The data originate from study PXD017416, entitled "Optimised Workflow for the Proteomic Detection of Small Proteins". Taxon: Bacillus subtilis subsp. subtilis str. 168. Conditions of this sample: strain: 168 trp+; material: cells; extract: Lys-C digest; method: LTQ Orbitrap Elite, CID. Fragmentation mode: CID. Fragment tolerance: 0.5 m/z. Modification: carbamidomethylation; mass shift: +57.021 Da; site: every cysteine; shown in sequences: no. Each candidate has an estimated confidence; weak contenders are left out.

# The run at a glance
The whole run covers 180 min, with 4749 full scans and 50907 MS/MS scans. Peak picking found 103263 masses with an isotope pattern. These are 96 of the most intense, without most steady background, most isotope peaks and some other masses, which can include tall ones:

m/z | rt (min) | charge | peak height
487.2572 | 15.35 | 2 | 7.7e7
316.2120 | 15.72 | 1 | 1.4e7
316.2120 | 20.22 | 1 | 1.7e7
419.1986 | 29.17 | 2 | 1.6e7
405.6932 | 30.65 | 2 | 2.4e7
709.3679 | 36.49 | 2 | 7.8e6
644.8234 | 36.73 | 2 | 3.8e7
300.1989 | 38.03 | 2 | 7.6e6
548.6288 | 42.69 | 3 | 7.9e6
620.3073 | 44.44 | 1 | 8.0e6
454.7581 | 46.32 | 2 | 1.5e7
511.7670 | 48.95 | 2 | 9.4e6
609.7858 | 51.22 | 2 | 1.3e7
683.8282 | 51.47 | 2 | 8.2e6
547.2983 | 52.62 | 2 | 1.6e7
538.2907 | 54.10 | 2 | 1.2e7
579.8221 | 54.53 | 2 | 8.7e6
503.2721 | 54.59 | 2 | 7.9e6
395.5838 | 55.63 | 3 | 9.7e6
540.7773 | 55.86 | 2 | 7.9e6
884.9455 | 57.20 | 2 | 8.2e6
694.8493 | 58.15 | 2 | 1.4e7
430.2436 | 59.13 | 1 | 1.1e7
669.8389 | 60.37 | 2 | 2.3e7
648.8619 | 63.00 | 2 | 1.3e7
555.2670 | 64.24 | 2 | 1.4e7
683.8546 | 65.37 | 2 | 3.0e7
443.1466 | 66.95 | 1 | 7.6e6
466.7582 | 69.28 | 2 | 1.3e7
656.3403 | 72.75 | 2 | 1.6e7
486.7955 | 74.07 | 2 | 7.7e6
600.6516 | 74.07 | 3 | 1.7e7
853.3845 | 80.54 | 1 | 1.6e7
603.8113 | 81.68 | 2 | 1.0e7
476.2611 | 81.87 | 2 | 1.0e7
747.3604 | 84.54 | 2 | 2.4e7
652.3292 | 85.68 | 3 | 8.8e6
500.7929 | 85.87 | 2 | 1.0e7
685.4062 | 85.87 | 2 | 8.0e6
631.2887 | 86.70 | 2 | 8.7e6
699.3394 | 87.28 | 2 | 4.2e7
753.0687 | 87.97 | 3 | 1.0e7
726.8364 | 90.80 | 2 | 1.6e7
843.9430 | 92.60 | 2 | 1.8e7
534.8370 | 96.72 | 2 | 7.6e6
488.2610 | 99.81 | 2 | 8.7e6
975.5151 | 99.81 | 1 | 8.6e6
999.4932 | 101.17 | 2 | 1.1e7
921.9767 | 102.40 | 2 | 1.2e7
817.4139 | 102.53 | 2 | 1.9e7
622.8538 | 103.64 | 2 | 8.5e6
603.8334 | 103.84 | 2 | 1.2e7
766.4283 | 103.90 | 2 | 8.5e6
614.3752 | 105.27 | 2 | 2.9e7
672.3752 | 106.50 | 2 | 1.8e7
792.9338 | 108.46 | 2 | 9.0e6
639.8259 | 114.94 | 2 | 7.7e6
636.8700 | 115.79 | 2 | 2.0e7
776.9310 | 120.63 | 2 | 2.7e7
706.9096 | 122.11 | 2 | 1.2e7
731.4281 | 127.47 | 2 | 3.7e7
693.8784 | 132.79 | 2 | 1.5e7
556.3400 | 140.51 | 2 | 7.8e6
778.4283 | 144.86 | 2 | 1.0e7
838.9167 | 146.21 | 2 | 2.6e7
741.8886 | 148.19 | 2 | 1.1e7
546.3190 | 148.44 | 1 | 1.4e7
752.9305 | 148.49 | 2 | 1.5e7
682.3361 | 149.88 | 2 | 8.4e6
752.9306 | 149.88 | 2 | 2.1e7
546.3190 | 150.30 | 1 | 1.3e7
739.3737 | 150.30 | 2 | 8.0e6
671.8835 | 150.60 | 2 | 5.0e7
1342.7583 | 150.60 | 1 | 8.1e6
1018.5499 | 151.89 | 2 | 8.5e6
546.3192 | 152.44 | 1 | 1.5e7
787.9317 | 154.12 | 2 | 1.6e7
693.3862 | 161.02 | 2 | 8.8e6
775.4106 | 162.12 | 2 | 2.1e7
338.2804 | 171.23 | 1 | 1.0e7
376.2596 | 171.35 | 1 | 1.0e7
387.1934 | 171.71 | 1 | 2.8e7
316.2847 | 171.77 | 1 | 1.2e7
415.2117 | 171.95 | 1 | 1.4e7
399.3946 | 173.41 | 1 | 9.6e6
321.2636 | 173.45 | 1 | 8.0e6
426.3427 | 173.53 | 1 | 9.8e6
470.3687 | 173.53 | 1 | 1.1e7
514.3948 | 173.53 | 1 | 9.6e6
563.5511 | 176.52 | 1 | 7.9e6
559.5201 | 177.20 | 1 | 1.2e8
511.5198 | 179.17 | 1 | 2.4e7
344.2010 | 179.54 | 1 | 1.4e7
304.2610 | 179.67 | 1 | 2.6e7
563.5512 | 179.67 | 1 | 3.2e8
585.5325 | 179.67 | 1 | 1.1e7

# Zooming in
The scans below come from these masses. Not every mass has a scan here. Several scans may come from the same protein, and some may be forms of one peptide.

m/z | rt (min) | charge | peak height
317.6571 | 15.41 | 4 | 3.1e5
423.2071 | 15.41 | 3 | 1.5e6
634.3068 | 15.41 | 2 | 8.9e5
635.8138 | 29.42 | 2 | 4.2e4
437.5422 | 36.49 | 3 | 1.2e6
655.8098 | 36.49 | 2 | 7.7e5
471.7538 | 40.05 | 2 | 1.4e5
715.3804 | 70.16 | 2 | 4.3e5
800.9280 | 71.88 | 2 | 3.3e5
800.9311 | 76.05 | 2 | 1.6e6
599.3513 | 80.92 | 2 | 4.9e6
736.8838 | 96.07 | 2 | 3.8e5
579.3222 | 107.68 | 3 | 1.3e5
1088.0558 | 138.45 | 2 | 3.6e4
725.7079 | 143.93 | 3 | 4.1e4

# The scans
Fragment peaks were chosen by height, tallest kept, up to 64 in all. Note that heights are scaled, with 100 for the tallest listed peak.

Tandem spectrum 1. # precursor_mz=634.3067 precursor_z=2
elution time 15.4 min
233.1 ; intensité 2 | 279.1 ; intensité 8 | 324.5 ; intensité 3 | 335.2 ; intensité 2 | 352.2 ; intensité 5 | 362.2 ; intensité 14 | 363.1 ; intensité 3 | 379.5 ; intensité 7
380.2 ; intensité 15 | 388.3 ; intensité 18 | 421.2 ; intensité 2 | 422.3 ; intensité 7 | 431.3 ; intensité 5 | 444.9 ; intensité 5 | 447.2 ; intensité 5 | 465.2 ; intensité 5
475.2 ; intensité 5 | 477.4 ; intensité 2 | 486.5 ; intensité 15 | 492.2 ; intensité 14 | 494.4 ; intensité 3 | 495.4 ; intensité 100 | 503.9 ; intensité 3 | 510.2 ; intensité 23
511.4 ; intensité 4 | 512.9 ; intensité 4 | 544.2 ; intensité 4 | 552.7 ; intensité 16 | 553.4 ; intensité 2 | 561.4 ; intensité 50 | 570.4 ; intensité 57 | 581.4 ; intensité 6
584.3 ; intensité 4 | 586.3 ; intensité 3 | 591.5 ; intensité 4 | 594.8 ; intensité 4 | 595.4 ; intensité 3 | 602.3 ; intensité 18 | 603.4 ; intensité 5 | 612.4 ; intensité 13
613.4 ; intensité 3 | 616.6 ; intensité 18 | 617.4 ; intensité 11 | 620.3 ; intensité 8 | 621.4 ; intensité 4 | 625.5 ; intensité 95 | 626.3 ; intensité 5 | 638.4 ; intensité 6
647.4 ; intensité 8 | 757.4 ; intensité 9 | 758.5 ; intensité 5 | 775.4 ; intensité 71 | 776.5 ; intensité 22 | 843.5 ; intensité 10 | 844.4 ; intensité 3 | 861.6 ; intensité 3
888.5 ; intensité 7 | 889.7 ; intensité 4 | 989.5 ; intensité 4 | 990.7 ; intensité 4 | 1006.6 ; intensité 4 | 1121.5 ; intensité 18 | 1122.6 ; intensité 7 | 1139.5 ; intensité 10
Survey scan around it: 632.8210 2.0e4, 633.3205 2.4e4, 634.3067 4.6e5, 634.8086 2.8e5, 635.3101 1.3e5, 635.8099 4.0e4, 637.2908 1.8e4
Rank 1: YDTIHGRYDK (prob. 0.99)
Ions assigned:
233.1 ; intensité 2 ? | 279.1 ; intensité 8 b2 | 324.5 ; intensité 3 ? | 335.2 ; intensité 2 ? | 352.2 ; intensité 5 a3 | 362.2 ; intensité 14 b3-H2O | 363.1 ; intensité 3 ? | 379.5 ; intensité 7 ?
380.2 ; intensité 15 b3 | 388.3 ; intensité 18 y6++ | 421.2 ; intensité 2 ? | 422.3 ; intensité 7 ? | 431.3 ; intensité 5 ? | 444.9 ; intensité 5 y7++ | 447.2 ; intensité 5 ? | 465.2 ; intensité 5 a4
475.2 ; intensité 5 b4-H2O | 477.4 ; intensité 2 ? | 486.5 ; intensité 15 y8-H2O++ | 492.2 ; intensité 14 ? | 494.4 ; intensité 3 ? | 495.4 ; intensité 100 y8++ | 503.9 ; intensité 3 ? | 510.2 ; intensité 23 ?
511.4 ; intensité 4 ? | 512.9 ; intensité 4 ? | 544.2 ; intensité 4 ? | 552.7 ; intensité 16 ? | 553.4 ; intensité 2 ? | 561.4 ; intensité 50 b9++ | 570.4 ; intensité 57 ? | 581.4 ; intensité 6 y4
584.3 ; intensité 4 ? | 586.3 ; intensité 3 ? | 591.5 ; intensité 4 ? | 594.8 ; intensité 4 ? | 595.4 ; intensité 3 ? | 602.3 ; intensité 18 a5 | 603.4 ; intensité 5 ? | 612.4 ; intensité 13 b5-H2O
613.4 ; intensité 3 b5-H2O iso1 | 616.6 ; intensité 18 ? | 617.4 ; intensité 11 ? | 620.3 ; intensité 8 y5-H2O | 621.4 ; intensité 4 ? | 625.5 ; intensité 95 parent-H2O++ | 626.3 ; intensité 5 ? | 638.4 ; intensité 6 y5
647.4 ; intensité 8 ? | 757.4 ; intensité 9 y6-H2O | 758.5 ; intensité 5 y6-H2O iso1 | 775.4 ; intensité 71 y6 | 776.5 ; intensité 22 y6 iso1 | 843.5 ; intensité 10 b7 | 844.4 ; intensité 3 b7 iso1 | 861.6 ; intensité 3 ?
888.5 ; intensité 7 y7 | 889.7 ; intensité 4 y7 iso1 | 989.5 ; intensité 4 ? | 990.7 ; intensité 4 ? | 1006.6 ; intensité 4 b8 | 1121.5 ; intensité 18 b9 | 1122.6 ; intensité 7 b9 iso1 | 1139.5 ; intensité 10 ?

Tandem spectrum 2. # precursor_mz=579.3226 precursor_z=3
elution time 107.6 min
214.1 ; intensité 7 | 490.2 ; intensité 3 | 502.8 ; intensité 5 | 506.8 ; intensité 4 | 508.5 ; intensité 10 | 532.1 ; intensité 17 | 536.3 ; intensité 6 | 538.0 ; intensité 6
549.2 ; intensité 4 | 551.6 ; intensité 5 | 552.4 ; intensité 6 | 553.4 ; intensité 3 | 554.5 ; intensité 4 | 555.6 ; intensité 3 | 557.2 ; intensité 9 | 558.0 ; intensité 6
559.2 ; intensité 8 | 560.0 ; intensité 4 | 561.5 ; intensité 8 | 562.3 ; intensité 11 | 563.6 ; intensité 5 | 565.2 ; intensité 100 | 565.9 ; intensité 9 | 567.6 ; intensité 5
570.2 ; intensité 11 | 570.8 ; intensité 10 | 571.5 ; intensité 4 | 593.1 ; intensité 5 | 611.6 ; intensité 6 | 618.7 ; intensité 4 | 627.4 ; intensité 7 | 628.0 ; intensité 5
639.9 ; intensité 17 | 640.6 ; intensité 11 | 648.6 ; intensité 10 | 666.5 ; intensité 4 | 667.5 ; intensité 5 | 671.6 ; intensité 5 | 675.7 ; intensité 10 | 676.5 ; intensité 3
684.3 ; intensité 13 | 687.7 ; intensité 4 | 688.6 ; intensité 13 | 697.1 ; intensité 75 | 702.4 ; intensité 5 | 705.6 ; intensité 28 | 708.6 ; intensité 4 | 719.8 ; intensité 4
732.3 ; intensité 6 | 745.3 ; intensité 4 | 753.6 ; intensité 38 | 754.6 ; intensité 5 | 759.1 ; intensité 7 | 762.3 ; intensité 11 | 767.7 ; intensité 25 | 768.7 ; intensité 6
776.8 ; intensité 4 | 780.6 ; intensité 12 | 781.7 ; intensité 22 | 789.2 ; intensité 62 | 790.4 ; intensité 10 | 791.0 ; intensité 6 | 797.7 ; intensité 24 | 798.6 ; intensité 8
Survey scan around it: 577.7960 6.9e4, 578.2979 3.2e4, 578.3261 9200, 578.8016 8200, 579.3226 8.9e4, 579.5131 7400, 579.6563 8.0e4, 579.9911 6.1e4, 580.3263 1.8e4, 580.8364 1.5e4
Rank 1: [Carbamyl]-VAINGFGRIGRMVFR (prob. 0.85)
Ions assigned:
214.1 ; intensité 7 b2 | 490.2 ; intensité 3 ? | 502.8 ; intensité 5 ? | 506.8 ; intensité 4 ? | 508.5 ; intensité 10 y13+++ | 532.1 ; intensité 17 y14+++ | 536.3 ; intensité 6 ? | 538.0 ; intensité 6 ?
549.2 ; intensité 4 ? | 551.6 ; intensité 5 ? | 552.4 ; intensité 6 y4 | 553.4 ; intensité 3 ? | 554.5 ; intensité 4 ? | 555.6 ; intensité 3 ? | 557.2 ; intensité 9 ? | 558.0 ; intensité 6 ?
559.2 ; intensité 8 ? | 560.0 ; intensité 4 ? | 561.5 ; intensité 8 ? | 562.3 ; intensité 11 ? | 563.6 ; intensité 5 ? | 565.2 ; intensité 100 ? | 565.9 ; intensité 9 ? | 567.6 ; intensité 5 ?
570.2 ; intensité 11 ? | 570.8 ; intensité 10 ? | 571.5 ; intensité 4 ? | 593.1 ; intensité 5 ? | 611.6 ; intensité 6 ? | 618.7 ; intensité 4 ? | 627.4 ; intensité 7 ? | 628.0 ; intensité 5 ?
639.9 ; intensité 17 ? | 640.6 ; intensité 11 ? | 648.6 ; intensité 10 y11++ | 666.5 ; intensité 4 ? | 667.5 ; intensité 5 ? | 671.6 ; intensité 5 ? | 675.7 ; intensité 10 ? | 676.5 ; intensité 3 ?
684.3 ; intensité 13 b7-H2O | 687.7 ; intensité 4 ? | 688.6 ; intensité 13 ? | 697.1 ; intensité 75 ? | 702.4 ; intensité 5 b7 | 705.6 ; intensité 28 y12++ | 708.6 ; intensité 4 ? | 719.8 ; intensité 4 ?
732.3 ; intensité 6 ? | 745.3 ; intensité 4 ? | 753.6 ; intensité 38 ? | 754.6 ; intensité 5 ? | 759.1 ; intensité 7 ? | 762.3 ; intensité 11 y13++ | 767.7 ; intensité 25 ? | 768.7 ; intensité 6 ?
776.8 ; intensité 4 ? | 780.6 ; intensité 12 ? | 781.7 ; intensité 22 b14++ | 789.2 ; intensité 62 ? | 790.4 ; intensité 10 ? | 791.0 ; intensité 6 ? | 797.7 ; intensité 24 y14++ | 798.6 ; intensité 8 ?

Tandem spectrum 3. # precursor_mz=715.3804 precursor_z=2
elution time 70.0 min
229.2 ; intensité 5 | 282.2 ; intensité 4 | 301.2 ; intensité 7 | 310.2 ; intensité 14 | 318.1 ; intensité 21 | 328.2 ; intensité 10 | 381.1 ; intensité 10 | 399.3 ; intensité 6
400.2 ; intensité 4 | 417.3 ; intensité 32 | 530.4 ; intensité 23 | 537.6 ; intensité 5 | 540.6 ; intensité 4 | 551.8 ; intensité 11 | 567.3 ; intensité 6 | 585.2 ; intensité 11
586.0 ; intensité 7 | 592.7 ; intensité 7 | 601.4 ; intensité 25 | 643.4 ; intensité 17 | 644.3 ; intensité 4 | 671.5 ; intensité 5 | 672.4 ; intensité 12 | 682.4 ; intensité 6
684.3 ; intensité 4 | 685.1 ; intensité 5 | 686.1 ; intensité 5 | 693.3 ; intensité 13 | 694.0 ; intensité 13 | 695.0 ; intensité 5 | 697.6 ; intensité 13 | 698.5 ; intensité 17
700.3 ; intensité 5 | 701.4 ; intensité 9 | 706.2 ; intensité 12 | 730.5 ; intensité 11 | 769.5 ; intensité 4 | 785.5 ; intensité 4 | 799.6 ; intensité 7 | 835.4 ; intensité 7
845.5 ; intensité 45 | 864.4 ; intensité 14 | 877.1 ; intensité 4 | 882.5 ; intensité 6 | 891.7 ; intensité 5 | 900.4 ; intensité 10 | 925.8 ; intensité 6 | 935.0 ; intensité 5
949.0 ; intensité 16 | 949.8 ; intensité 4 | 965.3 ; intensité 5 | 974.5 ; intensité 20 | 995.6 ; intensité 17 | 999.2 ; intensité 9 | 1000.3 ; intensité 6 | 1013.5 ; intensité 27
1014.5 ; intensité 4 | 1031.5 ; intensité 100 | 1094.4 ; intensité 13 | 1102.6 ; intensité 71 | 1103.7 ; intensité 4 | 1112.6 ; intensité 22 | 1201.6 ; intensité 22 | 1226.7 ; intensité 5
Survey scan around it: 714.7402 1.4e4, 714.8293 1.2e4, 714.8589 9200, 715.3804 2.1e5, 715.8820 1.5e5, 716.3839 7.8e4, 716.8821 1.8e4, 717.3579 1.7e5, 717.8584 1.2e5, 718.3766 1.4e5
Rank 1: EVVAGEDSLIVNGK (prob. 0.99)
Ions assigned:
229.2 ; intensité 5 b2 | 282.2 ; intensité 4 ? | 301.2 ; intensité 7 y3-NH3 | 310.2 ; intensité 14 b3-H2O | 318.1 ; intensité 21 y3 | 328.2 ; intensité 10 b3 | 381.1 ; intensité 10 b4-H2O | 399.3 ; intensité 6 ?
400.2 ; intensité 4 ? | 417.3 ; intensité 32 y4 | 530.4 ; intensité 23 y5 | 537.6 ; intensité 5 ? | 540.6 ; intensité 4 ? | 551.8 ; intensité 11 y11++ | 567.3 ; intensité 6 b6-H2O | 585.2 ; intensité 11 b6
586.0 ; intensité 7 ? | 592.7 ; intensité 7 ? | 601.4 ; intensité 25 y12++ | 643.4 ; intensité 17 y6 | 644.3 ; intensité 4 y6 iso1 | 671.5 ; intensité 5 ? | 672.4 ; intensité 12 ? | 682.4 ; intensité 6 b7-H2O
684.3 ; intensité 4 ? | 685.1 ; intensité 5 ? | 686.1 ; intensité 5 ? | 693.3 ; intensité 13 ? | 694.0 ; intensité 13 ? | 695.0 ; intensité 5 ? | 697.6 ; intensité 13 ? | 698.5 ; intensité 17 ?
700.3 ; intensité 5 b7 | 701.4 ; intensité 9 ? | 706.2 ; intensité 12 parent-H2O++ | 730.5 ; intensité 11 y7 | 769.5 ; intensité 4 b8-H2O | 785.5 ; intensité 4 ? | 799.6 ; intensité 7 ? | 835.4 ; intensité 7 ?
845.5 ; intensité 45 y8 | 864.4 ; intensité 14 ? | 877.1 ; intensité 4 ? | 882.5 ; intensité 6 b9-H2O | 891.7 ; intensité 5 ? | 900.4 ; intensité 10 b9 | 925.8 ; intensité 6 ? | 935.0 ; intensité 5 ?
949.0 ; intensité 16 ? | 949.8 ; intensité 4 ? | 965.3 ; intensité 5 ? | 974.5 ; intensité 20 y9 | 995.6 ; intensité 17 b10-H2O | 999.2 ; intensité 9 ? | 1000.3 ; intensité 6 ? | 1013.5 ; intensité 27 b10
1014.5 ; intensité 4 ? | 1031.5 ; intensité 100 y10 | 1094.4 ; intensité 13 ? | 1102.6 ; intensité 71 y11 | 1103.7 ; intensité 4 y11 iso1 | 1112.6 ; intensité 22 b11 | 1201.6 ; intensité 22 y12 | 1226.7 ; intensité 5 b12

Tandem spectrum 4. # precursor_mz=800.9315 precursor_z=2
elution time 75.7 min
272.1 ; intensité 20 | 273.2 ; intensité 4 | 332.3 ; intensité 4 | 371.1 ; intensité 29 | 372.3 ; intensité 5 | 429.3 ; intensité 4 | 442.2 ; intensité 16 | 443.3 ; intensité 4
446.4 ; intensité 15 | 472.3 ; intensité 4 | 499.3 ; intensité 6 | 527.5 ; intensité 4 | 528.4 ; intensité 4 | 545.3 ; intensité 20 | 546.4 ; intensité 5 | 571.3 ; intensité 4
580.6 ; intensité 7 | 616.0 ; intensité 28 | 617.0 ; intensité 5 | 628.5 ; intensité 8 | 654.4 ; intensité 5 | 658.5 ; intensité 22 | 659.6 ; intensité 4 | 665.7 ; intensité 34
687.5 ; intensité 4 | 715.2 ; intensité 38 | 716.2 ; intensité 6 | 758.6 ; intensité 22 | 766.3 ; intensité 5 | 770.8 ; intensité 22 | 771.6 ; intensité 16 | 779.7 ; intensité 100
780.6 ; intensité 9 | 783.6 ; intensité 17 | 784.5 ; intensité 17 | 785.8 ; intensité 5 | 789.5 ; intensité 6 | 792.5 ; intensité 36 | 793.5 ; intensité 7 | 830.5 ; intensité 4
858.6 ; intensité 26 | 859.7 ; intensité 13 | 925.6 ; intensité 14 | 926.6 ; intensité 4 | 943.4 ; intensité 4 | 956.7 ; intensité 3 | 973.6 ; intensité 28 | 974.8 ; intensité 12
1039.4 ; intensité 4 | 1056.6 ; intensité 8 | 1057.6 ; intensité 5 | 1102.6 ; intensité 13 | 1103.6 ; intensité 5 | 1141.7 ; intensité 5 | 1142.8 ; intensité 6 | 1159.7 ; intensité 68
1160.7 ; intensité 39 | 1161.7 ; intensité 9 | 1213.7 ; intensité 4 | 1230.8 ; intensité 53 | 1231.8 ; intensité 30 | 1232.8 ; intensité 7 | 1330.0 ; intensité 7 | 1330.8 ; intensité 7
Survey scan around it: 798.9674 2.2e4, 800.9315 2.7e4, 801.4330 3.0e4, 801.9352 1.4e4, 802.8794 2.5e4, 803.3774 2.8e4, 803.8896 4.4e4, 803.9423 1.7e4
Rank 1: [Carbamyl]-EVVAGEDSLIVNGKK (prob. 0.90)
Ions assigned:
272.1 ; intensité 20 b2 | 273.2 ; intensité 4 ? | 332.3 ; intensité 4 y3 | 371.1 ; intensité 29 b3 | 372.3 ; intensité 5 b3 iso1 | 429.3 ; intensité 4 y4-NH3 | 442.2 ; intensité 16 b4 | 443.3 ; intensité 4 b4 iso1
446.4 ; intensité 15 y4 | 472.3 ; intensité 4 ? | 499.3 ; intensité 6 b5 | 527.5 ; intensité 4 y5-H2O | 528.4 ; intensité 4 ? | 545.3 ; intensité 20 y5 | 546.4 ; intensité 5 y5 iso1 | 571.3 ; intensité 4 ?
580.6 ; intensité 7 y11++ | 616.0 ; intensité 28 y12++ | 617.0 ; intensité 5 ? | 628.5 ; intensité 8 b6 | 654.4 ; intensité 5 ? | 658.5 ; intensité 22 y6 | 659.6 ; intensité 4 y6 iso1 | 665.7 ; intensité 34 y13++
687.5 ; intensité 4 ? | 715.2 ; intensité 38 y14++ | 716.2 ; intensité 6 ? | 758.6 ; intensité 22 ? | 766.3 ; intensité 5 ? | 770.8 ; intensité 22 ? | 771.6 ; intensité 16 ? | 779.7 ; intensité 100 ?
780.6 ; intensité 9 ? | 783.6 ; intensité 17 ? | 784.5 ; intensité 17 ? | 785.8 ; intensité 5 ? | 789.5 ; intensité 6 ? | 792.5 ; intensité 36 ? | 793.5 ; intensité 7 ? | 830.5 ; intensité 4 b8
858.6 ; intensité 26 y8 | 859.7 ; intensité 13 y8 iso1 | 925.6 ; intensité 14 b9-H2O | 926.6 ; intensité 4 b9-H2O iso1 | 943.4 ; intensité 4 b9 | 956.7 ; intensité 3 y9-NH3 | 973.6 ; intensité 28 y9 | 974.8 ; intensité 12 y9 iso1
1039.4 ; intensité 4 ? | 1056.6 ; intensité 8 b10 | 1057.6 ; intensité 5 b10 iso1 | 1102.6 ; intensité 13 y10 | 1103.6 ; intensité 5 y10 iso1 | 1141.7 ; intensité 5 y11-H2O | 1142.8 ; intensité 6 y11-NH3 | 1159.7 ; intensité 68 y11
1160.7 ; intensité 39 y11 iso1 | 1161.7 ; intensité 9 ? | 1213.7 ; intensité 4 y12-NH3 | 1230.8 ; intensité 53 y12 | 1231.8 ; intensité 30 y12 iso1 | 1232.8 ; intensité 7 ? | 1330.0 ; intensité 7 ? | 1330.8 ; intensité 7 ?

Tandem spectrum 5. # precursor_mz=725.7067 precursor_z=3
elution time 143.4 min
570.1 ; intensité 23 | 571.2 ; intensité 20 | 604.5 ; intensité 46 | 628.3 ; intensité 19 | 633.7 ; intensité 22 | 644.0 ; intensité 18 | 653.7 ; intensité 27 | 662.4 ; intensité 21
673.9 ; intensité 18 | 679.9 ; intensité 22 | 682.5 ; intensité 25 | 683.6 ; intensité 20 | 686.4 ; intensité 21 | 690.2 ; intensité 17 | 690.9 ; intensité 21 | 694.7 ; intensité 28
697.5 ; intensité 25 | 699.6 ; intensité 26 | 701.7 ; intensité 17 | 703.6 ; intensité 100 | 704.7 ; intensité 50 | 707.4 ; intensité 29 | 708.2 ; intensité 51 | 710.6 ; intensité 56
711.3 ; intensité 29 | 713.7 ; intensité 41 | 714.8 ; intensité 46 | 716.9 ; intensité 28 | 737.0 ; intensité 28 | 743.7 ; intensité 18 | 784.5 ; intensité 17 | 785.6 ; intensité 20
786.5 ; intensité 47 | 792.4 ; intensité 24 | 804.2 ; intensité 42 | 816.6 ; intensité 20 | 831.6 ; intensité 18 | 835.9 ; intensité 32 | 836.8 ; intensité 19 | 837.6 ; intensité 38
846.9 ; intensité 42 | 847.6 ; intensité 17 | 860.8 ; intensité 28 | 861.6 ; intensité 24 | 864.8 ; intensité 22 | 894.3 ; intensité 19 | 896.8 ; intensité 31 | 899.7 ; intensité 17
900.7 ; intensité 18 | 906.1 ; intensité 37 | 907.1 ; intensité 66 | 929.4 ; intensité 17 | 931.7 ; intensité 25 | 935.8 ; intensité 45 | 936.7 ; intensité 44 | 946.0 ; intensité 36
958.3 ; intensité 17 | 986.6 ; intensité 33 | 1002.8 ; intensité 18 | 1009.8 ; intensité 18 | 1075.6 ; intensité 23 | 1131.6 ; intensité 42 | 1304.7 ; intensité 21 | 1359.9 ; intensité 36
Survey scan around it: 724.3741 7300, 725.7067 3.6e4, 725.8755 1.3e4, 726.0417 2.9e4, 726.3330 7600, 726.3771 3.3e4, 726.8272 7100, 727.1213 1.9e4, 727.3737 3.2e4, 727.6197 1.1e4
Rank 1: [Carbamyl]-QLPWREYDIDIVVEATGK (prob. 0.85)
Ions assigned:
570.1 ; intensité 23 ? | 571.2 ; intensité 20 ? | 604.5 ; intensité 46 y6 | 628.3 ; intensité 19 ? | 633.7 ; intensité 22 ? | 644.0 ; intensité 18 ? | 653.7 ; intensité 27 ? | 662.4 ; intensité 21 ?
673.9 ; intensité 18 ? | 679.9 ; intensité 22 ? | 682.5 ; intensité 25 ? | 683.6 ; intensité 20 ? | 686.4 ; intensité 21 ? | 690.2 ; intensité 17 ? | 690.9 ; intensité 21 ? | 694.7 ; intensité 28 ?
697.5 ; intensité 25 ? | 699.6 ; intensité 26 ? | 701.7 ; intensité 17 ? | 703.6 ; intensité 100 y7 | 704.7 ; intensité 50 y7 iso1 | 707.4 ; intensité 29 ? | 708.2 ; intensité 51 ? | 710.6 ; intensité 56 ?
711.3 ; intensité 29 ? | 713.7 ; intensité 41 ? | 714.8 ; intensité 46 ? | 716.9 ; intensité 28 ? | 737.0 ; intensité 28 b11++ | 743.7 ; intensité 18 ? | 784.5 ; intensité 17 ? | 785.6 ; intensité 20 ?
786.5 ; intensité 47 b12++ | 792.4 ; intensité 24 ? | 804.2 ; intensité 42 ? | 816.6 ; intensité 20 y8 | 831.6 ; intensité 18 ? | 835.9 ; intensité 32 b13++ | 836.8 ; intensité 19 ? | 837.6 ; intensité 38 ?
846.9 ; intensité 42 ? | 847.6 ; intensité 17 ? | 860.8 ; intensité 28 ? | 861.6 ; intensité 24 ? | 864.8 ; intensité 22 ? | 894.3 ; intensité 19 ? | 896.8 ; intensité 31 ? | 899.7 ; intensité 17 ?
900.7 ; intensité 18 b14++ | 906.1 ; intensité 37 ? | 907.1 ; intensité 66 ? | 929.4 ; intensité 17 ? | 931.7 ; intensité 25 y9 | 935.8 ; intensité 45 ? | 936.7 ; intensité 44 ? | 946.0 ; intensité 36 y16++
958.3 ; intensité 17 ? | 986.6 ; intensité 33 b16++ | 1002.8 ; intensité 18 y17++ | 1009.8 ; intensité 18 ? | 1075.6 ; intensité 23 ? | 1131.6 ; intensité 42 b8 | 1304.7 ; intensité 21 ? | 1359.9 ; intensité 36 b10

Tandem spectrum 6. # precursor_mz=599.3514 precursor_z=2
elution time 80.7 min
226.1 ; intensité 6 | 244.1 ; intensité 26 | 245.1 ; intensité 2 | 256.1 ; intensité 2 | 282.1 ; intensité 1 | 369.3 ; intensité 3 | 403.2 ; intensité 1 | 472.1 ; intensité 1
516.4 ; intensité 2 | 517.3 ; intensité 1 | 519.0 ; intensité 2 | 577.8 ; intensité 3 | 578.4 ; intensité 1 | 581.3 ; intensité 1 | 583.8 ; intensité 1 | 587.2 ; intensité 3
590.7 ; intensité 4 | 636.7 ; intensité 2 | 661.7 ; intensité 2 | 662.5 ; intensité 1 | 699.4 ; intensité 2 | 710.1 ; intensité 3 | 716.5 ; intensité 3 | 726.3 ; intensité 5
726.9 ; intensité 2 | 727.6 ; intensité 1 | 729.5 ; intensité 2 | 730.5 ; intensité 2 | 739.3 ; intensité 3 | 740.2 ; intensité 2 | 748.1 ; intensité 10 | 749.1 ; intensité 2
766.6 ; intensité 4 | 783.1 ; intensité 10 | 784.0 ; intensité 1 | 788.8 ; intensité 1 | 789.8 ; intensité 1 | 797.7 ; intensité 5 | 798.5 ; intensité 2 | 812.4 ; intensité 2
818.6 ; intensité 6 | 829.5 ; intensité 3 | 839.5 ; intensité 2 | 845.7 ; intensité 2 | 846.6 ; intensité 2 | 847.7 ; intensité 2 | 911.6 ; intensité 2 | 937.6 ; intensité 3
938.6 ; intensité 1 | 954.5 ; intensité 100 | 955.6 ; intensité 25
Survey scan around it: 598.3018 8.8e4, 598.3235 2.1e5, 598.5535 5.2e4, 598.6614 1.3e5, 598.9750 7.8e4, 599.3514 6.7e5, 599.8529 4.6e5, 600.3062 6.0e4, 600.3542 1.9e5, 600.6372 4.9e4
Rank 1: [Carbamyl]-VLLLNSRDPK (prob. 0.85)
Ions assigned:
226.1 ; intensité 6 y2-H2O | 244.1 ; intensité 26 y2 | 245.1 ; intensité 2 ? | 256.1 ; intensité 2 ? | 282.1 ; intensité 1 ? | 369.3 ; intensité 3 b3 | 403.2 ; intensité 1 ? | 472.1 ; intensité 1 ?
516.4 ; intensité 2 ? | 517.3 ; intensité 1 ? | 519.0 ; intensité 2 ? | 577.8 ; intensité 3 ? | 578.4 ; intensité 1 ? | 581.3 ; intensité 1 ? | 583.8 ; intensité 1 ? | 587.2 ; intensité 3 ?
590.7 ; intensité 4 ? | 636.7 ; intensité 2 ? | 661.7 ; intensité 2 ? | 662.5 ; intensité 1 ? | 699.4 ; intensité 2 ? | 710.1 ; intensité 3 ? | 716.5 ; intensité 3 y6 | 726.3 ; intensité 5 ?
726.9 ; intensité 2 ? | 727.6 ; intensité 1 ? | 729.5 ; intensité 2 ? | 730.5 ; intensité 2 ? | 739.3 ; intensité 3 ? | 740.2 ; intensité 2 ? | 748.1 ; intensité 10 ? | 749.1 ; intensité 2 ?
766.6 ; intensité 4 ? | 783.1 ; intensité 10 ? | 784.0 ; intensité 1 ? | 788.8 ; intensité 1 ? | 789.8 ; intensité 1 ? | 797.7 ; intensité 5 ? | 798.5 ; intensité 2 ? | 812.4 ; intensité 2 ?
818.6 ; intensité 6 ? | 829.5 ; intensité 3 y7 | 839.5 ; intensité 2 b7 | 845.7 ; intensité 2 ? | 846.6 ; intensité 2 ? | 847.7 ; intensité 2 ? | 911.6 ; intensité 2 ? | 937.6 ; intensité 3 b8-NH3
938.6 ; intensité 1 b8-NH3 iso1 | 954.5 ; intensité 100 b8 | 955.6 ; intensité 25 b8 iso1

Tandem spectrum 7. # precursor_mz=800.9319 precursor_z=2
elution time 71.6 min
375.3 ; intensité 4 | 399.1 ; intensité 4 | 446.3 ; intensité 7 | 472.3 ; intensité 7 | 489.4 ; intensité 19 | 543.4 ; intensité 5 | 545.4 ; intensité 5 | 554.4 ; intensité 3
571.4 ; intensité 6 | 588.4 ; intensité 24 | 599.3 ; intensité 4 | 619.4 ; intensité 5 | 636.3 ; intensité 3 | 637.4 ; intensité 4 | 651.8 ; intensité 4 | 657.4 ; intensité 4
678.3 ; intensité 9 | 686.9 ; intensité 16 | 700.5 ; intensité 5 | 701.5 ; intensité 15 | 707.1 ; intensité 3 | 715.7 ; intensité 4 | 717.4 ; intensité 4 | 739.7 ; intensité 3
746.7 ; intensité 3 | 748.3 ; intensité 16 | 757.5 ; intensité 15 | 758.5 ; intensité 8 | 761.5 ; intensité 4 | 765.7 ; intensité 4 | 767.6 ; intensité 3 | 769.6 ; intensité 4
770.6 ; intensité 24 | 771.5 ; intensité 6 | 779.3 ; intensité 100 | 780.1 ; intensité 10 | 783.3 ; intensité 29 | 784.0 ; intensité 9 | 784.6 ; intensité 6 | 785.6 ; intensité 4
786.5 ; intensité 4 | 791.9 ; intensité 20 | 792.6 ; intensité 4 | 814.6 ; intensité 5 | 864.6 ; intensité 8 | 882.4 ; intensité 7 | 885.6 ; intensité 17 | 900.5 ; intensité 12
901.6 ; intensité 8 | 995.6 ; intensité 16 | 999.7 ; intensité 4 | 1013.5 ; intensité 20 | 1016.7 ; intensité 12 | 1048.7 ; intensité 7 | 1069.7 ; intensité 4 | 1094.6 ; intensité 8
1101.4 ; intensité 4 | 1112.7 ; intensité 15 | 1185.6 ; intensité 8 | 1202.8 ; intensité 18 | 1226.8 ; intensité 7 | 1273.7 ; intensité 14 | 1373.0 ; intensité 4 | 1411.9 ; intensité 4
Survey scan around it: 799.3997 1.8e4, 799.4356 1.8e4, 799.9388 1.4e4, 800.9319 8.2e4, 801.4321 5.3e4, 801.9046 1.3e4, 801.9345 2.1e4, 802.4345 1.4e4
Compared with scan 3, this peptide measures about 171.10 Da heavier. The peaks in common include that scan's b7, b9, b10, b11 and b12. Moved by the same mass: that scan's y3 to 489.4 (y4 here), y4 to 588.4 (y5 here), y5 to 701.5 (y6 here), y6 to 814.6 (y7 here), y7 to 901.6 (y8 here).
Rank 1: EVVAGEDSLIVNGK[Carbamyl]K (prob. 0.85)
Ions assigned:
375.3 ; intensité 4 y3 | 399.1 ; intensité 4 ? | 446.3 ; intensité 7 ? | 472.3 ; intensité 7 y4-NH3 | 489.4 ; intensité 19 y4 | 543.4 ; intensité 5 ? | 545.4 ; intensité 5 ? | 554.4 ; intensité 3 ?
571.4 ; intensité 6 y5-NH3 | 588.4 ; intensité 24 y5 | 599.3 ; intensité 4 ? | 619.4 ; intensité 5 ? | 636.3 ; intensité 3 ? | 637.4 ; intensité 4 y12++ | 651.8 ; intensité 4 ? | 657.4 ; intensité 4 ?
678.3 ; intensité 9 ? | 686.9 ; intensité 16 y13++ | 700.5 ; intensité 5 b7 | 701.5 ; intensité 15 y6 | 707.1 ; intensité 3 ? | 715.7 ; intensité 4 ? | 717.4 ; intensité 4 ? | 739.7 ; intensité 3 ?
746.7 ; intensité 3 ? | 748.3 ; intensité 16 ? | 757.5 ; intensité 15 ? | 758.5 ; intensité 8 ? | 761.5 ; intensité 4 ? | 765.7 ; intensité 4 ? | 767.6 ; intensité 3 ? | 769.6 ; intensité 4 ?
770.6 ; intensité 24 ? | 771.5 ; intensité 6 ? | 779.3 ; intensité 100 ? | 780.1 ; intensité 10 ? | 783.3 ; intensité 29 ? | 784.0 ; intensité 9 ? | 784.6 ; intensité 6 ? | 785.6 ; intensité 4 ?
786.5 ; intensité 4 ? | 791.9 ; intensité 20 parent-H2O++ | 792.6 ; intensité 4 ? | 814.6 ; intensité 5 y7 | 864.6 ; intensité 8 ? | 882.4 ; intensité 7 ? | 885.6 ; intensité 17 ? | 900.5 ; intensité 12 b9
901.6 ; intensité 8 y8 | 995.6 ; intensité 16 b10-H2O | 999.7 ; intensité 4 ? | 1013.5 ; intensité 20 b10 | 1016.7 ; intensité 12 y9 | 1048.7 ; intensité 7 ? | 1069.7 ; intensité 4 ? | 1094.6 ; intensité 8 b11-H2O
1101.4 ; intensité 4 ? | 1112.7 ; intensité 15 b11 | 1185.6 ; intensité 8 y11-NH3 | 1202.8 ; intensité 18 y11 | 1226.8 ; intensité 7 b12 | 1273.7 ; intensité 14 y12 | 1373.0 ; intensité 4 ? | 1411.9 ; intensité 4 ?

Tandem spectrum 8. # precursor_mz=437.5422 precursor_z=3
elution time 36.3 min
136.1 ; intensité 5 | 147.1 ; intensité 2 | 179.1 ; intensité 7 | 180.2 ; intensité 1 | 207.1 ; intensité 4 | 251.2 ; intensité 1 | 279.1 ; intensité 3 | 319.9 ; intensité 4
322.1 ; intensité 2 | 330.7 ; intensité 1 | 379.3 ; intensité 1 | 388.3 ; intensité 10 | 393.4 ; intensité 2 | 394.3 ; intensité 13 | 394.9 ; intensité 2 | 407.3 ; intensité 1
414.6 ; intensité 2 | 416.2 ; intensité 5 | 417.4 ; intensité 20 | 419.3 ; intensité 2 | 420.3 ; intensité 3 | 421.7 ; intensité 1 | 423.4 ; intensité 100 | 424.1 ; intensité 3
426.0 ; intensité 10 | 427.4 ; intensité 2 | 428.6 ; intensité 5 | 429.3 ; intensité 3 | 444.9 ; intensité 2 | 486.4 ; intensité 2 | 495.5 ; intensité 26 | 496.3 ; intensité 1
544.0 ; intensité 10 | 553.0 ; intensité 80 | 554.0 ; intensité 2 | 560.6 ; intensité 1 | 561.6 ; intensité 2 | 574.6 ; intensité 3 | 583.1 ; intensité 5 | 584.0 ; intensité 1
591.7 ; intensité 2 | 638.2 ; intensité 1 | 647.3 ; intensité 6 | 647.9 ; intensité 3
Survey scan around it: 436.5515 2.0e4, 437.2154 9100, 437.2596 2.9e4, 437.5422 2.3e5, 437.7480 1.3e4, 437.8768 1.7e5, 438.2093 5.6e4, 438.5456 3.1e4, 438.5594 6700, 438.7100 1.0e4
Compared with scan 1, the neutral mass is about 43.01 Da heavier. Shared peaks include that scan's y6++ and y8++. Shifted by that mass: scan 1's b3 to 423.4.
Rank 1: [Carbamyl]-YDTIHGRYDK (prob. 0.90)
Ions assigned:
136.1 ; intensité 5 imm(Y) | 147.1 ; intensité 2 ? | 179.1 ; intensité 7 a1 | 180.2 ; intensité 1 ? | 207.1 ; intensité 4 b1 | 251.2 ; intensité 1 ? | 279.1 ; intensité 3 ? | 319.9 ; intensité 4 y5++
322.1 ; intensité 2 ? | 330.7 ; intensité 1 ? | 379.3 ; intensité 1 ? | 388.3 ; intensité 10 y6++ | 393.4 ; intensité 2 ? | 394.3 ; intensité 13 ? | 394.9 ; intensité 2 ? | 407.3 ; intensité 1 ?
414.6 ; intensité 2 ? | 416.2 ; intensité 5 ? | 417.4 ; intensité 20 ? | 419.3 ; intensité 2 ? | 420.3 ; intensité 3 ? | 421.7 ; intensité 1 ? | 423.4 ; intensité 100 b3 | 424.1 ; intensité 3 ?
426.0 ; intensité 10 ? | 427.4 ; intensité 2 ? | 428.6 ; intensité 5 ? | 429.3 ; intensité 3 ? | 444.9 ; intensité 2 ? | 486.4 ; intensité 2 ? | 495.5 ; intensité 26 y8++ | 496.3 ; intensité 1 ?
544.0 ; intensité 10 y9-H2O++ | 553.0 ; intensité 80 y9++ | 554.0 ; intensité 2 ? | 560.6 ; intensité 1 ? | 561.6 ; intensité 2 ? | 574.6 ; intensité 3 ? | 583.1 ; intensité 5 ? | 584.0 ; intensité 1 ?
591.7 ; intensité 2 ? | 638.2 ; intensité 1 ? | 647.3 ; intensité 6 ? | 647.9 ; intensité 3 ?

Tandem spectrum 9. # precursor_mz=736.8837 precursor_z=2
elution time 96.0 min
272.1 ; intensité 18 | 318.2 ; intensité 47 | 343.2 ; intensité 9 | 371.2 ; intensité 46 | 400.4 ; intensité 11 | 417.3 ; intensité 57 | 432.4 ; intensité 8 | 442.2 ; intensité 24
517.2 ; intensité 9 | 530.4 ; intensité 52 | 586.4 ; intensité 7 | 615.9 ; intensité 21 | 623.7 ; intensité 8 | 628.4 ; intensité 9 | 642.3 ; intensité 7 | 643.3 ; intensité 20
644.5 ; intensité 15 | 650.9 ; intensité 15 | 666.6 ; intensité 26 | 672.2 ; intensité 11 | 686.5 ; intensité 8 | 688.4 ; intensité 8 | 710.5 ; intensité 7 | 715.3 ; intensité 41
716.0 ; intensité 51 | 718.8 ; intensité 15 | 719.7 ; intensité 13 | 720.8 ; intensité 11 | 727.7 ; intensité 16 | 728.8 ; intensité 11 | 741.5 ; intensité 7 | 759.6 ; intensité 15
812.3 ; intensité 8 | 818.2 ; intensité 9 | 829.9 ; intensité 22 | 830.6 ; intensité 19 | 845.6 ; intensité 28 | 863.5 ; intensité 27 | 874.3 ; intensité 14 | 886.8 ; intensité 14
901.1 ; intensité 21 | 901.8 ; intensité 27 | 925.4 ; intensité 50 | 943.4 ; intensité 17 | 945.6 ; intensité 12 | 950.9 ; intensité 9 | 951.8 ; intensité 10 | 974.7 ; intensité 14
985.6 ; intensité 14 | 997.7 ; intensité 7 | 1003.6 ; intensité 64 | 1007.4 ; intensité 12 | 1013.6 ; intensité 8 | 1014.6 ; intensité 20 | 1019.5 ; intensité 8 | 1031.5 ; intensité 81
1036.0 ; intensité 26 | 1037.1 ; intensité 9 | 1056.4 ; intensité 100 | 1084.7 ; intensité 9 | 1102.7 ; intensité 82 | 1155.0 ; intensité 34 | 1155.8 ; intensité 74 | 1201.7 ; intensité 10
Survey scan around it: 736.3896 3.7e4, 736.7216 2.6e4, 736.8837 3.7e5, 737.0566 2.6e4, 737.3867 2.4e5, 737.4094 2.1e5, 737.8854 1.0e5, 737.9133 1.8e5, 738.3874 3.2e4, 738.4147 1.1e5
Against scan 3, this peptide measures about 43.01 Da heavier. The peaks in common include that scan's y4, y5, y6, y8, y9, y10, y11 and y12. Shifted by that mass: that scan's b2 to 272.1, b3 to 371.2, b6 to 628.4, b9 to 943.4, b10 to 1056.4.
Rank 1: [Carbamyl]-EVVAGEDSLIVNGK (prob. 0.90)
Ions assigned:
272.1 ; intensité 18 b2 | 318.2 ; intensité 47 y3 | 343.2 ; intensité 9 a3 | 371.2 ; intensité 46 b3 | 400.4 ; intensité 11 ? | 417.3 ; intensité 57 y4 | 432.4 ; intensité 8 ? | 442.2 ; intensité 24 b4
517.2 ; intensité 9 ? | 530.4 ; intensité 52 y5 | 586.4 ; intensité 7 ? | 615.9 ; intensité 21 ? | 623.7 ; intensité 8 ? | 628.4 ; intensité 9 b6 | 642.3 ; intensité 7 ? | 643.3 ; intensité 20 y6
644.5 ; intensité 15 ? | 650.9 ; intensité 15 y13++ | 666.6 ; intensité 26 ? | 672.2 ; intensité 11 ? | 686.5 ; intensité 8 ? | 688.4 ; intensité 8 ? | 710.5 ; intensité 7 ? | 715.3 ; intensité 41 ?
716.0 ; intensité 51 ? | 718.8 ; intensité 15 ? | 719.7 ; intensité 13 ? | 720.8 ; intensité 11 ? | 727.7 ; intensité 16 parent-H2O++ | 728.8 ; intensité 11 ? | 741.5 ; intensité 7 ? | 759.6 ; intensité 15 ?
812.3 ; intensité 8 b8-H2O | 818.2 ; intensité 9 ? | 829.9 ; intensité 22 ? | 830.6 ; intensité 19 ? | 845.6 ; intensité 28 y8 | 863.5 ; intensité 27 ? | 874.3 ; intensité 14 ? | 886.8 ; intensité 14 ?
901.1 ; intensité 21 ? | 901.8 ; intensité 27 ? | 925.4 ; intensité 50 b9-H2O | 943.4 ; intensité 17 b9 | 945.6 ; intensité 12 ? | 950.9 ; intensité 9 ? | 951.8 ; intensité 10 ? | 974.7 ; intensité 14 y9
985.6 ; intensité 14 ? | 997.7 ; intensité 7 ? | 1003.6 ; intensité 64 ? | 1007.4 ; intensité 12 ? | 1013.6 ; intensité 8 y10-H2O | 1014.6 ; intensité 20 y10-NH3 | 1019.5 ; intensité 8 ? | 1031.5 ; intensité 81 y10
1036.0 ; intensité 26 ? | 1037.1 ; intensité 9 ? | 1056.4 ; intensité 100 b10 | 1084.7 ; intensité 9 ? | 1102.7 ; intensité 82 y11 | 1155.0 ; intensité 34 ? | 1155.8 ; intensité 74 b11 | 1201.7 ; intensité 10 y12

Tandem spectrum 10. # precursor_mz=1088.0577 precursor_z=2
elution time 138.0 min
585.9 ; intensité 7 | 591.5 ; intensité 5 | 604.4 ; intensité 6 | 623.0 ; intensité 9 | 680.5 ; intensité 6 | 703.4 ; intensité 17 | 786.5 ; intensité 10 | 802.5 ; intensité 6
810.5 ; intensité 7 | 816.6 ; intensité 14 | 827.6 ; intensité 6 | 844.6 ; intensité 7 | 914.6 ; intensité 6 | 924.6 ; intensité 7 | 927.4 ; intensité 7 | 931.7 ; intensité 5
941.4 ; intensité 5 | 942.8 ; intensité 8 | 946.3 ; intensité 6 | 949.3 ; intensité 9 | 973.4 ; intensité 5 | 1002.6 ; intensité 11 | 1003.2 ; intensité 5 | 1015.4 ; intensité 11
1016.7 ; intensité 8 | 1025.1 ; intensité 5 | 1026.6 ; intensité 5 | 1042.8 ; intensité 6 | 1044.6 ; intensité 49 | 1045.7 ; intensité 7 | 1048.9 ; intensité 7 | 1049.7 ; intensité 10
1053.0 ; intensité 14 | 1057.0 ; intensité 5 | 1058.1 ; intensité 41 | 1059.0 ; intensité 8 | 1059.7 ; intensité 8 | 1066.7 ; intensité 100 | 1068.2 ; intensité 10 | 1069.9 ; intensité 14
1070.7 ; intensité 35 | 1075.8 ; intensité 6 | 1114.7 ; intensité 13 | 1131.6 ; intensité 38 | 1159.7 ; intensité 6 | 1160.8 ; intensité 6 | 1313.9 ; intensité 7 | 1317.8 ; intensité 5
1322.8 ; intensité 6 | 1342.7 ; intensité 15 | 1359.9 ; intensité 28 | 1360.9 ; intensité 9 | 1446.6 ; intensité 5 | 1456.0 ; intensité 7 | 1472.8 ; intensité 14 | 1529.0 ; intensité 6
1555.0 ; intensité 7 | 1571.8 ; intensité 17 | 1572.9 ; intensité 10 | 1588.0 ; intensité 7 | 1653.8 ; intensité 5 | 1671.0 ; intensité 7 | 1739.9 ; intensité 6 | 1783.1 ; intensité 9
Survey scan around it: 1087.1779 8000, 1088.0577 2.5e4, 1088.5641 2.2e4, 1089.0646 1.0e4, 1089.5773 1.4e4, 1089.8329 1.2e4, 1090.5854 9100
The same neutral mass as scan 5, at another charge, but 5 min earlier. The peaks in common include that scan's b8, b12++, y6, y7, y8, y9, y16++ and y17++.
Rank 1: [Carbamyl]-QLPWREYDIDIVVEATGK (prob. 0.75)
Ions assigned:
585.9 ; intensité 7 ? | 591.5 ; intensité 5 ? | 604.4 ; intensité 6 y6 | 623.0 ; intensité 9 b9++ | 680.5 ; intensité 6 ? | 703.4 ; intensité 17 y7 | 786.5 ; intensité 10 b12++ | 802.5 ; intensité 6 ?
810.5 ; intensité 7 ? | 816.6 ; intensité 14 y8 | 827.6 ; intensité 6 ? | 844.6 ; intensité 7 ? | 914.6 ; intensité 6 y9-NH3 | 924.6 ; intensité 7 ? | 927.4 ; intensité 7 ? | 931.7 ; intensité 5 y9
941.4 ; intensité 5 ? | 942.8 ; intensité 8 ? | 946.3 ; intensité 6 y16++ | 949.3 ; intensité 9 ? | 973.4 ; intensité 5 ? | 1002.6 ; intensité 11 y17++ | 1003.2 ; intensité 5 ? | 1015.4 ; intensité 11 ?
1016.7 ; intensité 8 ? | 1025.1 ; intensité 5 ? | 1026.6 ; intensité 5 y10-H2O | 1042.8 ; intensité 6 ? | 1044.6 ; intensité 49 y10 | 1045.7 ; intensité 7 y10 iso1 | 1048.9 ; intensité 7 ? | 1049.7 ; intensité 10 ?
1053.0 ; intensité 14 ? | 1057.0 ; intensité 5 ? | 1058.1 ; intensité 41 ? | 1059.0 ; intensité 8 ? | 1059.7 ; intensité 8 ? | 1066.7 ; intensité 100 ? | 1068.2 ; intensité 10 ? | 1069.9 ; intensité 14 ?
1070.7 ; intensité 35 ? | 1075.8 ; intensité 6 ? | 1114.7 ; intensité 13 b8-NH3 | 1131.6 ; intensité 38 b8 | 1159.7 ; intensité 6 y11 | 1160.8 ; intensité 6 ? | 1313.9 ; intensité 7 ? | 1317.8 ; intensité 5 ?
1322.8 ; intensité 6 y12 | 1342.7 ; intensité 15 b10-NH3 | 1359.9 ; intensité 28 ? | 1360.9 ; intensité 9 ? | 1446.6 ; intensité 5 ? | 1456.0 ; intensité 7 ? | 1472.8 ; intensité 14 b11 | 1529.0 ; intensité 6 ?
1555.0 ; intensité 7 ? | 1571.8 ; intensité 17 b12 | 1572.9 ; intensité 10 b12 iso1 | 1588.0 ; intensité 7 ? | 1653.8 ; intensité 5 b13-NH3 | 1671.0 ; intensité 7 b13 | 1739.9 ; intensité 6 ? | 1783.1 ; intensité 9 ?

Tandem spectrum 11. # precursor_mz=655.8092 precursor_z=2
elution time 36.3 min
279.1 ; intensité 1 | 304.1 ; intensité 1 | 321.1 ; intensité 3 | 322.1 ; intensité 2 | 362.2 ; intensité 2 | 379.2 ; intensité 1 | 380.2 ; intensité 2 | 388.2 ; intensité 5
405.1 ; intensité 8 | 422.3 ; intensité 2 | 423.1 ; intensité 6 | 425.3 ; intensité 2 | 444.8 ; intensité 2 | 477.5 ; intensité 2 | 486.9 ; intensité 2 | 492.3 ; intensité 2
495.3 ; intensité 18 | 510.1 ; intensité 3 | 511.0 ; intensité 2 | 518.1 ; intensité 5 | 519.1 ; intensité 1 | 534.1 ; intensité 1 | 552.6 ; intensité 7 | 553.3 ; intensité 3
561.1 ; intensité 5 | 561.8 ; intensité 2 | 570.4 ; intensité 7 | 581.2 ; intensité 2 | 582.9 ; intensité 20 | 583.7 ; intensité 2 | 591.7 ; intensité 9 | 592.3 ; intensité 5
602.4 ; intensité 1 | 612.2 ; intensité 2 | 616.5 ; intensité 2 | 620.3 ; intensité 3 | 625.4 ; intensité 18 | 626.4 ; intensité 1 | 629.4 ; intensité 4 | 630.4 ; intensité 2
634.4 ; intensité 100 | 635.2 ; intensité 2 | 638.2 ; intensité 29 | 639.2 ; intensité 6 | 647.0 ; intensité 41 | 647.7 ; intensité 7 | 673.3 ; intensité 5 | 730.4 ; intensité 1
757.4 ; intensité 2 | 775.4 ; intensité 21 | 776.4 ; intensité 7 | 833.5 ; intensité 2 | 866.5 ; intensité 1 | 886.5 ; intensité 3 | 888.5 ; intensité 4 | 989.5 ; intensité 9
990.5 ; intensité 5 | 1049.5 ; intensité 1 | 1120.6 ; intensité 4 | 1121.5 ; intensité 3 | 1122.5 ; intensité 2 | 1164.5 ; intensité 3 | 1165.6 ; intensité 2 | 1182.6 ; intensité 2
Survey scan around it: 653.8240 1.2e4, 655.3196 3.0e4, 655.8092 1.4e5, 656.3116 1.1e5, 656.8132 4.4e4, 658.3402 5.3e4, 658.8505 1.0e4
The same neutral mass as scan 8, in a different charge state and at about the same time. Shared peaks include scan 8's b3, y6++ and y8++.
Rank 1: [Carbamyl]-YDTIHGRYDK (prob. 0.90)
Ions assigned:
279.1 ; intensité 1 ? | 304.1 ; intensité 1 ? | 321.1 ; intensité 3 ? | 322.1 ; intensité 2 b2 | 362.2 ; intensité 2 ? | 379.2 ; intensité 1 ? | 380.2 ; intensité 2 ? | 388.2 ; intensité 5 y6++
405.1 ; intensité 8 b3-H2O | 422.3 ; intensité 2 ? | 423.1 ; intensité 6 b3 | 425.3 ; intensité 2 ? | 444.8 ; intensité 2 ? | 477.5 ; intensité 2 ? | 486.9 ; intensité 2 ? | 492.3 ; intensité 2 ?
495.3 ; intensité 18 y8++ | 510.1 ; intensité 3 ? | 511.0 ; intensité 2 ? | 518.1 ; intensité 5 b4-H2O | 519.1 ; intensité 1 b4-H2O iso1 | 534.1 ; intensité 1 ? | 552.6 ; intensité 7 ? | 553.3 ; intensité 3 ?
561.1 ; intensité 5 ? | 561.8 ; intensité 2 ? | 570.4 ; intensité 7 ? | 581.2 ; intensité 2 y4 | 582.9 ; intensité 20 b9++ | 583.7 ; intensité 2 ? | 591.7 ; intensité 9 ? | 592.3 ; intensité 5 ?
602.4 ; intensité 1 ? | 612.2 ; intensité 2 ? | 616.5 ; intensité 2 ? | 620.3 ; intensité 3 y5-H2O | 625.4 ; intensité 18 ? | 626.4 ; intensité 1 ? | 629.4 ; intensité 4 ? | 630.4 ; intensité 2 ?
634.4 ; intensité 100 ? | 635.2 ; intensité 2 ? | 638.2 ; intensité 29 y5 | 639.2 ; intensité 6 y5 iso1 | 647.0 ; intensité 41 parent-H2O++ | 647.7 ; intensité 7 ? | 673.3 ; intensité 5 b5 | 730.4 ; intensité 1 ?
757.4 ; intensité 2 y6-H2O | 775.4 ; intensité 21 y6 | 776.4 ; intensité 7 y6 iso1 | 833.5 ; intensité 2 ? | 866.5 ; intensité 1 ? | 886.5 ; intensité 3 b7 | 888.5 ; intensité 4 y7 | 989.5 ; intensité 9 y8
990.5 ; intensité 5 y8 iso1 | 1049.5 ; intensité 1 b8 | 1120.6 ; intensité 4 ? | 1121.5 ; intensité 3 ? | 1122.5 ; intensité 2 ? | 1164.5 ; intensité 3 b9 | 1165.6 ; intensité 2 b9 iso1 | 1182.6 ; intensité 2 ?

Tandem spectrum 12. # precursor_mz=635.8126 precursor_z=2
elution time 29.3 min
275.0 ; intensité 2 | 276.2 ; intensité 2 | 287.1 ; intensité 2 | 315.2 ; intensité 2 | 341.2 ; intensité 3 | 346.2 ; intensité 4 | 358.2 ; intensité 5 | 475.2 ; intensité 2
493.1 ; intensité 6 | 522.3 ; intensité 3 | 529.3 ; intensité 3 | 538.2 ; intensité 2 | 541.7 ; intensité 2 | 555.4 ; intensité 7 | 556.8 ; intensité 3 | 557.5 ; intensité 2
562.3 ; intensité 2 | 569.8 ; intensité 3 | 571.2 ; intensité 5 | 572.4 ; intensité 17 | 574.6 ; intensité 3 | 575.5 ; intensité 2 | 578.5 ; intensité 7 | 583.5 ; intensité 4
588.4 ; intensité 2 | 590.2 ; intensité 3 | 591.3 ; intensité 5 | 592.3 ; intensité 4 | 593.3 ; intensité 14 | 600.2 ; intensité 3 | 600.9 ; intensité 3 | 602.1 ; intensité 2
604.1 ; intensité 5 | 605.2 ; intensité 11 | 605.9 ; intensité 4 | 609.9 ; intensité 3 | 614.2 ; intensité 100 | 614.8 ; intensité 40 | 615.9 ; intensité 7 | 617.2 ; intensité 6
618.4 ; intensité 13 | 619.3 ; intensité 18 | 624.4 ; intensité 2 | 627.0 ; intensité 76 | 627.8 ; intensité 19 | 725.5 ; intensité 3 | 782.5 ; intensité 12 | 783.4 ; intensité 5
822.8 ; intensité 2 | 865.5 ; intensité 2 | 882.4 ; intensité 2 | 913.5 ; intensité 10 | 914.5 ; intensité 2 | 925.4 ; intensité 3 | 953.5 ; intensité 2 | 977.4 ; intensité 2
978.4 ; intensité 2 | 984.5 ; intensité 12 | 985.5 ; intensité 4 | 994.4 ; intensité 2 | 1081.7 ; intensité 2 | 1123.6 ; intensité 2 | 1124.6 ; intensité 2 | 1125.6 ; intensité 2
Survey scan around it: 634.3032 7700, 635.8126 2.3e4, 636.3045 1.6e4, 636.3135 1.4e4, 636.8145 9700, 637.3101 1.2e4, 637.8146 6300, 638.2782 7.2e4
Rank 1: [Carbamyl]-DKAMGHIEAGAK (prob. 0.55); alternatively DK[Carbamyl]AMGHIEAGAK (prob. 0.25)
Ions assigned for the leading candidate:
275.0 ; intensité 2 ? | 276.2 ; intensité 2 ? | 287.1 ; intensité 2 b2 | 315.2 ; intensité 2 ? | 341.2 ; intensité 3 b3-NH3 | 346.2 ; intensité 4 y4 | 358.2 ; intensité 5 b3 | 475.2 ; intensité 2 ?
493.1 ; intensité 6 ? | 522.3 ; intensité 3 ? | 529.3 ; intensité 3 b5-NH3 | 538.2 ; intensité 2 ? | 541.7 ; intensité 2 ? | 555.4 ; intensité 7 ? | 556.8 ; intensité 3 ? | 557.5 ; intensité 2 ?
562.3 ; intensité 2 ? | 569.8 ; intensité 3 ? | 571.2 ; intensité 5 ? | 572.4 ; intensité 17 ? | 574.6 ; intensité 3 ? | 575.5 ; intensité 2 ? | 578.5 ; intensité 7 ? | 583.5 ; intensité 4 ?
588.4 ; intensité 2 ? | 590.2 ; intensité 3 ? | 591.3 ; intensité 5 ? | 592.3 ; intensité 4 ? | 593.3 ; intensité 14 ? | 600.2 ; intensité 3 ? | 600.9 ; intensité 3 ? | 602.1 ; intensité 2 ?
604.1 ; intensité 5 ? | 605.2 ; intensité 11 ? | 605.9 ; intensité 4 ? | 609.9 ; intensité 3 ? | 614.2 ; intensité 100 ? | 614.8 ; intensité 40 ? | 615.9 ; intensité 7 ? | 617.2 ; intensité 6 ?
618.4 ; intensité 13 ? | 619.3 ; intensité 18 ? | 624.4 ; intensité 2 ? | 627.0 ; intensité 76 parent-H2O++ | 627.8 ; intensité 19 ? | 725.5 ; intensité 3 y7 | 782.5 ; intensité 12 y8 | 783.4 ; intensité 5 y8 iso1
822.8 ; intensité 2 ? | 865.5 ; intensité 2 ? | 882.4 ; intensité 2 ? | 913.5 ; intensité 10 y9 | 914.5 ; intensité 2 y9 iso1 | 925.4 ; intensité 3 b8 | 953.5 ; intensité 2 ? | 977.4 ; intensité 2 ?
978.4 ; intensité 2 ? | 984.5 ; intensité 12 y10 | 985.5 ; intensité 4 y10 iso1 | 994.4 ; intensité 2 ? | 1081.7 ; intensité 2 ? | 1123.6 ; intensité 2 ? | 1124.6 ; intensité 2 b11 | 1125.6 ; intensité 2 b11 iso1

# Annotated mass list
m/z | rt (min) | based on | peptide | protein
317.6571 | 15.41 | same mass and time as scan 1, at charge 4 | YDTIHGRYDK | gapB
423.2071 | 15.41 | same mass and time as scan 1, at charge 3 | YDTIHGRYDK | gapB
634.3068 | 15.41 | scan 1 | YDTIHGRYDK | gapB
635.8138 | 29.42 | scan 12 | [Carbamyl]-DKAMGHIEAGAK (uncertain) | gapB, if the peptide is right
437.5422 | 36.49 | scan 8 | [Carbamyl]-YDTIHGRYDK | gapB
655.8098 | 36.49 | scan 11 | [Carbamyl]-YDTIHGRYDK | gapB
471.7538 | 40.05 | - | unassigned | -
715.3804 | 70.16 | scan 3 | EVVAGEDSLIVNGK | gapB
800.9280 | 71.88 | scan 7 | EVVAGEDSLIVNGK[Carbamyl]K | gapB
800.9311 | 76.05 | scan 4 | [Carbamyl]-EVVAGEDSLIVNGKK | gapB
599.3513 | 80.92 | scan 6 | [Carbamyl]-VLLLNSRDPK | gapB
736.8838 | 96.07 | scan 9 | [Carbamyl]-EVVAGEDSLIVNGK | gapB
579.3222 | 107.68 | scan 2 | [Carbamyl]-VAINGFGRIGRMVFR | gapB
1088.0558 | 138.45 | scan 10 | [Carbamyl]-QLPWREYDIDIVVEATGK (uncertain) | gapB, if the peptide is right
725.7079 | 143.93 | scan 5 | [Carbamyl]-QLPWREYDIDIVVEATGK | gapB

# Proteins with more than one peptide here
- Scans 1, 2, 3, 4, 5, 6, 7, 8, 9 and 11: 6 peptides of Glyceraldehyde-3-phosphate dehydrogenase 2 (gapB, O34425). These scans cover residues 5-19 and 47-99 of its 340 residues. Scans 10 and 12 may belong here too.